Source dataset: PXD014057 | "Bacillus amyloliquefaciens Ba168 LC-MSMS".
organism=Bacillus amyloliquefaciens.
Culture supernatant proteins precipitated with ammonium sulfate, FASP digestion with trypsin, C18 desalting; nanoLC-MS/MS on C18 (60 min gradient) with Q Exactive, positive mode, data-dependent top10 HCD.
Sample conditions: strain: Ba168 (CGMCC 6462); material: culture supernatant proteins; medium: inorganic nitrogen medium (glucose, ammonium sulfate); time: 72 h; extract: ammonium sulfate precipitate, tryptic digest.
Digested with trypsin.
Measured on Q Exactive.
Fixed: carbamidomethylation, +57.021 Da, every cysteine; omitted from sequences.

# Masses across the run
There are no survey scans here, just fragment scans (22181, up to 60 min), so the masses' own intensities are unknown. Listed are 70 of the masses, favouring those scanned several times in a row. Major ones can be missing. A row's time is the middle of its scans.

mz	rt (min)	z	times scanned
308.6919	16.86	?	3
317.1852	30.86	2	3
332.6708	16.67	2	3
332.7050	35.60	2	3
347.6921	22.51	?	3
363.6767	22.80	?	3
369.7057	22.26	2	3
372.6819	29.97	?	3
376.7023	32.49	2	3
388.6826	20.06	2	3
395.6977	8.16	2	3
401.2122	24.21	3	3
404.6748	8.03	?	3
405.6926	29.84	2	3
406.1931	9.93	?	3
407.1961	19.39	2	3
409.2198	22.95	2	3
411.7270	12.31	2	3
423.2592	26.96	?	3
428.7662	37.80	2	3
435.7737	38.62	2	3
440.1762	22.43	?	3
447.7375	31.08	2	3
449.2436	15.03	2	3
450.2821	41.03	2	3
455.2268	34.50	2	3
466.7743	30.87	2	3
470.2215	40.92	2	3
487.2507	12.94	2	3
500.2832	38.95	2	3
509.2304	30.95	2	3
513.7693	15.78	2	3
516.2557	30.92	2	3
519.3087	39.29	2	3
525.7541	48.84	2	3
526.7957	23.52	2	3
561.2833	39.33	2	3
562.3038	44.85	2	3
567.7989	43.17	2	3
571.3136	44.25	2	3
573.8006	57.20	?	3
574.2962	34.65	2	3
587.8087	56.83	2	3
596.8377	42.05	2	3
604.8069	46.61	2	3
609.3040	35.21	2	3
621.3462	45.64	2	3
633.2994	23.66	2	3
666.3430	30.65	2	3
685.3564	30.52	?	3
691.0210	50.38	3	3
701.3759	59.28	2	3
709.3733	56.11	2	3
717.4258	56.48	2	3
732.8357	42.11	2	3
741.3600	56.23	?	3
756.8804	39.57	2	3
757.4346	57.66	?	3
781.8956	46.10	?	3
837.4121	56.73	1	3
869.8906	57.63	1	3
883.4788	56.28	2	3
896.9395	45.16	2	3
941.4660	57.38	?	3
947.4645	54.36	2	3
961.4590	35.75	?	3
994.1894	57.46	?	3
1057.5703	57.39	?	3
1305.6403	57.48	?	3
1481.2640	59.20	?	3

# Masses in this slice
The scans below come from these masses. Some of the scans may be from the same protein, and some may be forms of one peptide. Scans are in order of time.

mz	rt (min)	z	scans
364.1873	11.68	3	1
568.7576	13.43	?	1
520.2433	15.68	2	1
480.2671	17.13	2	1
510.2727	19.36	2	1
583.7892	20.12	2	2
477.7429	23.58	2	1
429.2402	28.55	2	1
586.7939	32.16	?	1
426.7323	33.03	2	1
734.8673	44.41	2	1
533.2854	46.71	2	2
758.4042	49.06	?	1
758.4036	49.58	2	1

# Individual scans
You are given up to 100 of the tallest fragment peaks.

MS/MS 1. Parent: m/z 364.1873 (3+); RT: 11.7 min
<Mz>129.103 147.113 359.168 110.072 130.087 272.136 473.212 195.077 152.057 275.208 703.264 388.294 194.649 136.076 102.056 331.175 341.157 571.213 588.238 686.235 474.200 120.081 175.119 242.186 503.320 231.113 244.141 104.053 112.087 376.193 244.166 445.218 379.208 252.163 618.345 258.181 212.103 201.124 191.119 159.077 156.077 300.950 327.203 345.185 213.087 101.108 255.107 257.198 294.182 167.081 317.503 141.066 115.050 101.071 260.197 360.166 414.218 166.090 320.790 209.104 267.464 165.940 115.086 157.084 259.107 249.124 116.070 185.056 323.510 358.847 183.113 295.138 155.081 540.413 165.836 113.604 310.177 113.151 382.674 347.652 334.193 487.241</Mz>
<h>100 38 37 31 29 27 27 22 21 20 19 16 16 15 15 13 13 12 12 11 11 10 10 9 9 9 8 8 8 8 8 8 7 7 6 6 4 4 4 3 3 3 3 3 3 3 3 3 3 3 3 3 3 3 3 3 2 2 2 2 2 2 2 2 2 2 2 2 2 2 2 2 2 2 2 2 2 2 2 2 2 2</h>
Ion assignments: 147.11 -> y1 | 275.21 -> y2 | 388.29 -> y3 | 194.65 -> y3^2 | 503.32 -> y4 | 252.16 -> y4^2 | 618.35 -> y5 | 272.14 -> b2 | 359.17 -> b3 | 473.21 -> b4 | 588.24 -> b5 | 703.26 -> b6 | 129.10 -> y1-H2O | 130.09 -> y1-NH3 | 257.20 -> y2-H2O | 258.18 -> y2-NH3 | 255.11 -> b2-NH3 | 341.16 -> b3-H2O | 571.21 -> b5-NH3 | 686.24 -> b6-NH3 | 244.14 -> a2 | 331.18 -> a3 | 445.22 -> a4 | 242.19 -> int LK | 101.11 -> immonium K | 112.09 -> immonium R-NH3
First choice: RDSNDDLKK, 99%

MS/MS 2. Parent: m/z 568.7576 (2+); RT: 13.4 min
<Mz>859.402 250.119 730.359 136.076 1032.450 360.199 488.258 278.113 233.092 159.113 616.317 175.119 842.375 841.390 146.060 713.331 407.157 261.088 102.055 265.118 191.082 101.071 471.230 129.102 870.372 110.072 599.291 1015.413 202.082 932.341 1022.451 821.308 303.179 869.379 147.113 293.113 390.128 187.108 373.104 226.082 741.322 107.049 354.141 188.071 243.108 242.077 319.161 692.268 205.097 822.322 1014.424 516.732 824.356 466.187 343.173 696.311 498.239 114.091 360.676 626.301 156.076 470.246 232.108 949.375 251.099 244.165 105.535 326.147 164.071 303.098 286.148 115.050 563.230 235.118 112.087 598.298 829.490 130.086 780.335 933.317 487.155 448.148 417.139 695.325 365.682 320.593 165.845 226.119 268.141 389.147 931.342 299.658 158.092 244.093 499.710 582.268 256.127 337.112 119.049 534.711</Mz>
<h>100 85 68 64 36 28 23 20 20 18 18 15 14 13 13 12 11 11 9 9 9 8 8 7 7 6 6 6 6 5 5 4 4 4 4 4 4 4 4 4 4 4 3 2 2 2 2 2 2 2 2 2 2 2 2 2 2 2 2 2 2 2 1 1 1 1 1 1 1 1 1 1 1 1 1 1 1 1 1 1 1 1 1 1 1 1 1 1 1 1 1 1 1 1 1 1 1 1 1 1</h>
Ion assignments: 175.12 -> y1 | 303.18 -> y2 | 360.20 -> y3 | 488.26 -> y4 | 616.32 -> y5 | 730.36 -> y6 | 365.68 -> y6^2 | 859.40 -> y7 | 278.11 -> b2 | 407.16 -> b3 | 158.09 -> y1-NH3 | 286.15 -> y2-NH3 | 343.17 -> y3-NH3 | 470.25 -> y4-H2O | 471.23 -> y4-NH3 | 599.29 -> y5-NH3 | 713.33 -> y6-NH3 | 841.39 -> y7-H2O | 842.38 -> y7-NH3 | 261.09 -> b2-NH3 | 389.15 -> b3-H2O | 390.13 -> b3-NH3 | 250.12 -> a2 | 226.08 -> int EN-H2O | 243.11 -> int NQ | 244.09 -> int EN | 265.12 -> int YE-CO | 293.11 -> int YE | 101.07 -> immonium Q | 102.06 -> immonium E | 112.09 -> immonium R-NH3 | 136.08 -> immonium Y
First choice: NYENQQGQR, 99%

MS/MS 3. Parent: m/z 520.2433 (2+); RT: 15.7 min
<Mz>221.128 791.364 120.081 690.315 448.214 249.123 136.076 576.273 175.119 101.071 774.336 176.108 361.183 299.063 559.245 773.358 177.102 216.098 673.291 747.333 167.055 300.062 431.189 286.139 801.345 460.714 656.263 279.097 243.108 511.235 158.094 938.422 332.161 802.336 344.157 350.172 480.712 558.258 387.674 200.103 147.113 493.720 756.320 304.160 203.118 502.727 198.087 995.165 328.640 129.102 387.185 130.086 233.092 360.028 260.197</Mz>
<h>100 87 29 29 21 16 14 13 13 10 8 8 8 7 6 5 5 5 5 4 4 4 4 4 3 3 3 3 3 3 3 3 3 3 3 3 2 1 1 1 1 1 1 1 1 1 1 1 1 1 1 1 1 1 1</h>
Ion assignments: 175.12 -> y1 | 304.16 -> y2 | 361.18 -> y3 | 448.21 -> y4 | 576.27 -> y5 | 690.32 -> y6 | 791.36 -> y7 | 249.12 -> b2 | 350.17 -> b3 | 158.09 -> y1-NH3 | 344.16 -> y3-NH3 | 431.19 -> y4-NH3 | 216.10 -> y4-NH3^2 | 558.26 -> y5-H2O | 559.25 -> y5-NH3 | 673.29 -> y6-NH3 | 773.36 -> y7-H2O | 774.34 -> y7-NH3 | 387.67 -> y7-NH3^2 | 460.71 -> y8-H2O^2 | 332.16 -> b3-H2O | 221.13 -> a2 | 511.24 -> precursor-H2O^2 | 243.11 -> int NQ | 101.07 -> immonium Q | 120.08 -> immonium F
First choice: TFTNQSGER, 99%

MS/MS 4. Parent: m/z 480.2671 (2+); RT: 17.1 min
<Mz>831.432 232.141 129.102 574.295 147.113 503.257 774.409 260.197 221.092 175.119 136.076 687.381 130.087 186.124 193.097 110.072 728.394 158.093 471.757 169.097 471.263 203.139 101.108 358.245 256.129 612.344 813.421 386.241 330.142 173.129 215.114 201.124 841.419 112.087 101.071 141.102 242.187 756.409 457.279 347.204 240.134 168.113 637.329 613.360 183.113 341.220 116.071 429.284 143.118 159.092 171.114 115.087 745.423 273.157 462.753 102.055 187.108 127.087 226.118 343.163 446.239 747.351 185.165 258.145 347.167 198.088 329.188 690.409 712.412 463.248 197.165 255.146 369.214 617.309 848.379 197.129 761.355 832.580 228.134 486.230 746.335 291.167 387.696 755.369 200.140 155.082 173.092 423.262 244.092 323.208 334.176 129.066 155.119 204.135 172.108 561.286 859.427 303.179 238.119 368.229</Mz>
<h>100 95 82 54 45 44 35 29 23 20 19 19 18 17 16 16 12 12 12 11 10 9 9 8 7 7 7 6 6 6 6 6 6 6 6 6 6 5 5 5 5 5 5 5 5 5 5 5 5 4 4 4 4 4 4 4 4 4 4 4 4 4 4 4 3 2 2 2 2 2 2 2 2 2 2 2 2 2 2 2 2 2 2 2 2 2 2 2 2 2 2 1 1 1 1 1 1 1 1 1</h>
Ion assignments: 175.12 -> y1 | 232.14 -> y2 | 347.17 -> y3 | 446.24 -> y4 | 503.26 -> y5 | 574.30 -> y6 | 687.38 -> y7 | 774.41 -> y8 | 831.43 -> y9 | 186.12 -> b2 | 273.16 -> b3 | 386.24 -> b4 | 457.28 -> b5 | 613.36 -> b7 | 728.39 -> b8 | 158.09 -> y1-NH3 | 215.11 -> y2-NH3 | 330.14 -> y3-NH3 | 486.23 -> y5-NH3 | 813.42 -> y9-H2O | 168.11 -> b2-H2O | 169.10 -> b2-NH3 | 255.15 -> b3-H2O | 256.13 -> b3-NH3 | 368.23 -> b4-H2O | 369.21 -> b4-NH3 | 101.11 -> a1 | 358.25 -> a4 | 429.28 -> a5 | 471.26 -> precursor-H2O^2 | 471.76 -> precursor-NH3^2 | 101.07 -> int AG-CO | 129.07 -> int AG | 173.13 -> int SL-CO | 183.11 -> int SL-H2O | 201.12 -> int SL | 228.13 -> int AGV | 240.13 -> int GSL-H2O | 258.15 -> int GSL | 341.22 -> int LAGV | 343.16 -> int AGVD | 112.09 -> immonium R-NH3
First choice: KGSLAGVDGR, 99%

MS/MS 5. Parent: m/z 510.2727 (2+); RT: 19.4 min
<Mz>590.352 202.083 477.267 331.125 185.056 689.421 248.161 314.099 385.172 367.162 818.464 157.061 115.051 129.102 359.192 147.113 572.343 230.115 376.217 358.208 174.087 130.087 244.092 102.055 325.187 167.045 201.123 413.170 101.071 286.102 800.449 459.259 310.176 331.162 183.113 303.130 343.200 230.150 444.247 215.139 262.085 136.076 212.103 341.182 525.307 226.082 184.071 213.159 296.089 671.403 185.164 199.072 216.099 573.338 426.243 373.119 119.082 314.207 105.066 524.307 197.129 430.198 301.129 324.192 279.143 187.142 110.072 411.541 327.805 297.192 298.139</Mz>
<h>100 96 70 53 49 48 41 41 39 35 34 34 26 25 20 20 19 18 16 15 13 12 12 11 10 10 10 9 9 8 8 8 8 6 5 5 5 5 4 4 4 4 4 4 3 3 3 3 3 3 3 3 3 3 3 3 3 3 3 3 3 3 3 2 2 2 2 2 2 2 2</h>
Ion assignments: 147.11 -> y1 | 248.16 -> y2 | 376.22 -> y3 | 477.27 -> y4 | 590.35 -> y5 | 689.42 -> y6 | 818.46 -> y7 | 202.08 -> b2 | 331.13 -> b3 | 430.20 -> b4 | 129.10 -> y1-H2O | 130.09 -> y1-NH3 | 230.15 -> y2-H2O | 358.21 -> y3-H2O | 359.19 -> y3-NH3 | 459.26 -> y4-H2O | 572.34 -> y5-H2O | 800.45 -> y7-H2O | 184.07 -> b2-H2O | 185.06 -> b2-NH3 | 314.10 -> b3-NH3 | 413.17 -> b4-NH3 | 174.09 -> a2 | 303.13 -> a3 | 185.16 -> int VL-CO | 187.14 -> int LT-CO | 197.13 -> int LT-H2O | 212.10 -> int TQ-H2O | 213.16 -> int VL | 215.14 -> int LT | 216.10 -> int NE-CO | 226.08 -> int NE-H2O | 230.12 -> int TQ | 244.09 -> int NE | 314.21 -> int VLT | 325.19 -> int LTQ-H2O | 331.16 -> int TQT | 343.20 -> int LTQ | 444.25 -> int LTQT | 101.07 -> immonium Q | 102.06 -> immonium E
First choice: SNEVLTQTK, 99%

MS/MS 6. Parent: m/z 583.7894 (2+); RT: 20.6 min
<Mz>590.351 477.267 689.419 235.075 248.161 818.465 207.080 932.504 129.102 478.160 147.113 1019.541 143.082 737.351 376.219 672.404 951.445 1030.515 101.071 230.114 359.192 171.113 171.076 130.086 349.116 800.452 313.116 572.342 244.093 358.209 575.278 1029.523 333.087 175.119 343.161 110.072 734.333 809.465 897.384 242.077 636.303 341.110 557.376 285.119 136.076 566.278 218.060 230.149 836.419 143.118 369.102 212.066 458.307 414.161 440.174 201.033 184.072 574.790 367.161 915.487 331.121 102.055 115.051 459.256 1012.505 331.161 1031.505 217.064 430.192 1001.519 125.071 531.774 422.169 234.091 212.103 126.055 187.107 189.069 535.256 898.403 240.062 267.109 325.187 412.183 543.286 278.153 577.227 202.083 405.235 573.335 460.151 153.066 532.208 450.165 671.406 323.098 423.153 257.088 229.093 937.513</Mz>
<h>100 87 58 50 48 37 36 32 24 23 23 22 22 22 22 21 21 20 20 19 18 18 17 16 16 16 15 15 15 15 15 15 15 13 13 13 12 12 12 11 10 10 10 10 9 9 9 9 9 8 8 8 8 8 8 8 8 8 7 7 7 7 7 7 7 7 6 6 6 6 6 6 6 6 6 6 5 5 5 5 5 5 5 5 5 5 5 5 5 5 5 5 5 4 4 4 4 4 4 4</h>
Against scan 5, the neutral mass is about 147.03 Da heavier. Recurring here: that scan's y1, y2, y3, y4, y5, y6 and y7. Shifted by that mass: that scan's b2 to 349.12 (b3 here), b3 to 478.16 (b4 here), b4 to 577.23 (b5 here).
Ion assignments: 147.11 -> y1 | 248.16 -> y2 | 376.22 -> y3 | 477.27 -> y4 | 590.35 -> y5 | 689.42 -> y6 | 818.47 -> y7 | 932.50 -> y8 | 1019.54 -> y9 | 235.08 -> b2 | 349.12 -> b3 | 478.16 -> b4 | 577.23 -> b5 | 129.10 -> y1-H2O | 130.09 -> y1-NH3 | 230.15 -> y2-H2O | 358.21 -> y3-H2O | 359.19 -> y3-NH3 | 459.26 -> y4-H2O | 572.34 -> y5-H2O | 671.41 -> y6-H2O | 800.45 -> y7-H2O | 915.49 -> y8-NH3 | 1001.52 -> y9-H2O | 171.08 -> b2-CH4SO | 217.06 -> b2-H2O | 285.12 -> b3-CH4SO | 414.16 -> b4-CH4SO | 460.15 -> b4-H2O | 207.08 -> a2 | 450.17 -> a4 | 574.79 -> precursor-H2O^2 | 575.28 -> precursor-NH3^2 | 184.07 -> int SN-H2O | 202.08 -> int SN | 212.10 -> int TQ-H2O | 230.11 -> int TQ | 244.09 -> int NE | 331.16 -> int TQT | 343.16 -> int NEV | 430.19 -> int SNEV | 101.07 -> immonium Q | 102.06 -> immonium E
First choice: M[Oxidation]SNEVLTQTK, 99%

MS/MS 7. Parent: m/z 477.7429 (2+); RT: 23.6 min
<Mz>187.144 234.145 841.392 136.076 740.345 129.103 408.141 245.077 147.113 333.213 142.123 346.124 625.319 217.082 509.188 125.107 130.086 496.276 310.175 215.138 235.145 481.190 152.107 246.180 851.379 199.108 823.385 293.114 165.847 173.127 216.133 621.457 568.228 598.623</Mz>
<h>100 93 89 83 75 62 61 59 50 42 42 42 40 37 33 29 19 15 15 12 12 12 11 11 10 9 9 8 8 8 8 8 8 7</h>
Ion assignments: 147.11 -> y1 | 234.15 -> y2 | 333.21 -> y3 | 496.28 -> y4 | 625.32 -> y5 | 740.35 -> y6 | 841.39 -> y7 | 215.14 -> b2 | 129.10 -> y1-H2O | 130.09 -> y1-NH3 | 216.13 -> y2-H2O | 823.39 -> y7-H2O | 187.14 -> a2 | 217.08 -> int TD | 245.08 -> int DE | 293.11 -> int EY | 346.12 -> int TDE | 408.14 -> int DEY | 509.19 -> int TDEY | 136.08 -> immonium Y | 235.15 -> y2 isotope
First choice: LTDEYVSK, 99%

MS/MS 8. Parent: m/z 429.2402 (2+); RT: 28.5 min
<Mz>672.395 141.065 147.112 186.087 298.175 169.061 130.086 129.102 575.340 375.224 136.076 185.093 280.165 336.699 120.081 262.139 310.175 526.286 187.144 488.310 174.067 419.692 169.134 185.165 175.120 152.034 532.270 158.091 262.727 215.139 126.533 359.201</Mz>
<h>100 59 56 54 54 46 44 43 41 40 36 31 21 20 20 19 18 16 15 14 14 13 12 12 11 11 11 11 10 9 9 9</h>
Ion assignments: 147.11 -> y1 | 262.14 -> y2 | 375.22 -> y3 | 488.31 -> y4 | 575.34 -> y5 | 672.40 -> y6 | 336.70 -> y6^2 | 186.09 -> b2 | 129.10 -> y1-H2O | 130.09 -> y1-NH3 | 169.06 -> b2-NH3 | 158.09 -> a2 | 185.09 -> int PS | 280.17 -> int PSL-H2O | 298.18 -> int PSL | 526.29 -> int PSLLD
First choice: ANPSLLDK, 99%

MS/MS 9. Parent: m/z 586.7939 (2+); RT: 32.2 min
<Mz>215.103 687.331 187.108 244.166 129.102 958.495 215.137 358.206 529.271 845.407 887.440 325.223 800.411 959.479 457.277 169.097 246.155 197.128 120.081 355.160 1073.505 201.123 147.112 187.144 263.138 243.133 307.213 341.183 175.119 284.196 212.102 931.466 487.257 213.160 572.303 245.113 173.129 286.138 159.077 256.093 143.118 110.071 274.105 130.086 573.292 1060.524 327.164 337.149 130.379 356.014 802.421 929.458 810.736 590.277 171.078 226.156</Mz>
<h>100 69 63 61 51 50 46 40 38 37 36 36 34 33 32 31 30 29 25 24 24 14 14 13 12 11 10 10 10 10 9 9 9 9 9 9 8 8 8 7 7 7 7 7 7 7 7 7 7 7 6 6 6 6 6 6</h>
Ion assignments: 147.11 -> y1 | 244.17 -> y2 | 358.21 -> y3 | 457.28 -> y4 | 572.30 -> y5 | 687.33 -> y6 | 800.41 -> y7 | 887.44 -> y8 | 958.50 -> y9 | 1073.51 -> y10 | 215.10 -> b2 | 286.14 -> b3 | 129.10 -> y1-H2O | 130.09 -> y1-NH3 | 226.16 -> y2-H2O | 341.18 -> y3-NH3 | 355.16 -> b4-H2O | 187.11 -> a2 | 159.08 -> int AS | 173.13 -> int SI-CO | 201.12 -> int SI | 212.10 -> int NP | 256.09 -> int DAS-H2O | 274.11 -> int DAS
First choice: VDASIDDVNPK, 99%

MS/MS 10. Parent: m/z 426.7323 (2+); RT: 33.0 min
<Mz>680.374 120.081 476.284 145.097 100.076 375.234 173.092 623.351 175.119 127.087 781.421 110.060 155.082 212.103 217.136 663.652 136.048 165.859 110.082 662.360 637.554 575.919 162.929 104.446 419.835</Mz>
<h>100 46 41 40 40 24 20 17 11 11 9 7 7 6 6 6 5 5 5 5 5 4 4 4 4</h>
Ion assignments: 175.12 -> y1 | 375.23 -> y3 | 476.28 -> y4 | 623.35 -> y5 | 680.37 -> y6 | 781.42 -> y7 | 173.09 -> b2 | 662.36 -> y6-H2O | 155.08 -> b2-H2O | 212.10 -> b3-H2O | 145.10 -> a2 | 120.08 -> immonium F
First choice: ATGFTSIR, 99%

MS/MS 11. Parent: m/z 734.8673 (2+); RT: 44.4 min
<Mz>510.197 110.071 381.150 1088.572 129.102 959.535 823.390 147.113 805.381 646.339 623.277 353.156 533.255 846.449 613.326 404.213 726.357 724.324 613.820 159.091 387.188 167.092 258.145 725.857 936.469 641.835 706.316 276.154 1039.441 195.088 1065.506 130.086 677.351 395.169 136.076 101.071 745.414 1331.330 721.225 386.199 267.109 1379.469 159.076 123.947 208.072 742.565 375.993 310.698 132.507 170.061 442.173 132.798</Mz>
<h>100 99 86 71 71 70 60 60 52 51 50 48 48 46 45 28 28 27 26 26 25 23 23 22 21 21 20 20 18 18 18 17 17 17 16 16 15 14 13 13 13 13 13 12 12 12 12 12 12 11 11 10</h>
Ion assignments: 147.11 -> y1 | 276.15 -> y2 | 404.21 -> y3 | 533.26 -> y4 | 646.34 -> y5 | 745.41 -> y6 | 846.45 -> y7 | 959.54 -> y8 | 1088.57 -> y9 | 613.33 -> y10^2 | 641.84 -> y11^2 | 677.35 -> y12^2 | 381.15 -> b4 | 510.20 -> b5 | 623.28 -> b6 | 724.32 -> b7 | 823.39 -> b8 | 936.47 -> b9 | 1065.51 -> b10 | 129.10 -> y1-H2O | 130.09 -> y1-NH3 | 258.15 -> y2-H2O | 386.20 -> y3-H2O | 387.19 -> y3-NH3 | 706.32 -> b7-H2O | 805.38 -> b8-H2O | 159.08 -> a2 | 353.16 -> a4 | 725.86 -> precursor-H2O^2 | 726.36 -> precursor-NH3^2 | 167.09 -> int GH-CO | 195.09 -> int GH | 267.11 -> int HE | 395.17 -> int AGHE | 101.07 -> immonium Q | 110.07 -> immonium H
First choice: DAGHELTVIEQEK, 99%

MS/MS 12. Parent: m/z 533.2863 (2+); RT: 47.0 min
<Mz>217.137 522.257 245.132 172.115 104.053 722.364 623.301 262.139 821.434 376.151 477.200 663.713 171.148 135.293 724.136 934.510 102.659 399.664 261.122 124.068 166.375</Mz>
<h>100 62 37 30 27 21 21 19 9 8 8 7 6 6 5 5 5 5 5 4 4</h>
Ion assignments: 262.14 -> y2 | 522.26 -> y4 | 623.30 -> y5 | 722.36 -> y6 | 821.43 -> y7 | 934.51 -> y8 | 245.13 -> b2 | 217.14 -> a2 | 261.12 -> int PY | 376.15 -> int PYD | 104.05 -> immonium M
First choice: MLVVTPYDK, 99%

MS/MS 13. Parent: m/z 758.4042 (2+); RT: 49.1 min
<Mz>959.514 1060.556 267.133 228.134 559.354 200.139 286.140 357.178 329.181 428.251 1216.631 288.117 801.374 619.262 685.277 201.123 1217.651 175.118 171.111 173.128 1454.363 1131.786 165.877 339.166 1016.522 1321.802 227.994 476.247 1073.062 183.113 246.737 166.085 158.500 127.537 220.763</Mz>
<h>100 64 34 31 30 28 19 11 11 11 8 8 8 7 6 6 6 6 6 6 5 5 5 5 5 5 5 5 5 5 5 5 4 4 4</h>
Ion assignments: 175.12 -> y1 | 559.35 -> y5 | 959.51 -> y9 | 1060.56 -> y10 | 1216.63 -> y12 | 357.18 -> b4 | 339.17 -> b4-H2O | 329.18 -> a4 | 171.11 -> int LG | 173.13 -> int VT-CO | 183.11 -> int VT-H2O | 201.12 -> int VT | 286.14 -> int DLG
First choice: ADLGVTPTSDGTIIR, 90%

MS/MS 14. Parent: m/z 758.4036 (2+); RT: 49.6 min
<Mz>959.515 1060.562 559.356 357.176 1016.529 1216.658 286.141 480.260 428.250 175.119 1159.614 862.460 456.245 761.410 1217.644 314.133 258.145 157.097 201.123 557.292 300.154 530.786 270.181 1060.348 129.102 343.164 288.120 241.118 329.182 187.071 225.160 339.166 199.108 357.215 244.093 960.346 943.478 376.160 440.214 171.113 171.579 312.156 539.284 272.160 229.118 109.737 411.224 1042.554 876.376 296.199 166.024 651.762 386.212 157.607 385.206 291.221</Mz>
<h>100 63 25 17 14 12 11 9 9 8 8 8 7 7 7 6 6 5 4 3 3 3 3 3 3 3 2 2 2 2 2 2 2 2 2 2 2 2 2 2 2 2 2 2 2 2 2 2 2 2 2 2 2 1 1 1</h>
Same precursor as scan 13. The peaks in common include that scan's b4, y1, y5, y9, y10 and y12.
Ion assignments: 175.12 -> y1 | 559.36 -> y5 | 761.41 -> y7 | 862.46 -> y8 | 959.52 -> y9 | 480.26 -> y9^2 | 1060.56 -> y10 | 530.79 -> y10^2 | 1216.66 -> y12 | 187.07 -> b2 | 300.15 -> b3 | 357.18 -> b4 | 456.25 -> b5 | 557.29 -> b6 | 1042.55 -> y10-H2O | 339.17 -> b4-H2O | 539.28 -> b6-H2O | 272.16 -> a3 | 329.18 -> a4 | 428.25 -> a5 | 129.10 -> int GV-CO | 157.10 -> int GV | 171.11 -> int LG | 199.11 -> int TP | 201.12 -> int VT | 229.12 -> int DL | 258.15 -> int GVT | 270.18 -> int LGV | 286.14 -> int DLG | 385.21 -> int DLGV
First choice: ADLGVTPTSDGTIIR, 99%

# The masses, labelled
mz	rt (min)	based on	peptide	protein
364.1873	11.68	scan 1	RDSNDDLKK	frr
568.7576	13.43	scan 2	NYENQQGQR	ssbA
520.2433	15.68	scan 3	TFTNQSGER	ssbA
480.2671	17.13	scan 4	KGSLAGVDGR	ssbA
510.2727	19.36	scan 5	SNEVLTQTK	frr
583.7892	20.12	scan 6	M[Oxidation]SNEVLTQTK	frr
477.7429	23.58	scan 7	LTDEYVSK	frr
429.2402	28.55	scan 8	ANPSLLDK	frr
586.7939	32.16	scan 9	VDASIDDVNPK	Type 1 glutamine amidotransferase (A0A1Y0X5E6)
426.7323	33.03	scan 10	ATGFTSIR	Type 1 glutamine amidotransferase (A0A1Y0X5E6)
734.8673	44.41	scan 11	DAGHELTVIEQEK	Type 1 glutamine amidotransferase (A0A1Y0X5E6)
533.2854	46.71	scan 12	MLVVTPYDK	frr
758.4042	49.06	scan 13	ADLGVTPTSDGTIIR	frr
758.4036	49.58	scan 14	ADLGVTPTSDGTIIR	frr

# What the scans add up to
- Scans 1, 5, 6, 7, 8, 12, 13 and 14: 7 peptides of Ribosome-recycling factor (frr, A0A9Q3QH15). These scans cover residues 1-10, 32-39, 64-72, 85-99, 133-141 and 163-170 of its 185 residues.
- Scans 2, 3 and 4: 3 peptides of Single-stranded DNA-binding protein (ssbA, A0A9Q3LJE1). These scans cover residues 36-44, 67-76 and 81-89 of its 172 residues.
- Scans 9, 10 and 11: 3 peptides of Type 1 glutamine amidotransferase (PV946_19585, A0A1Y0X5E6). These scans cover residues 27-39, 54-64 and 121-128 of its 171 residues.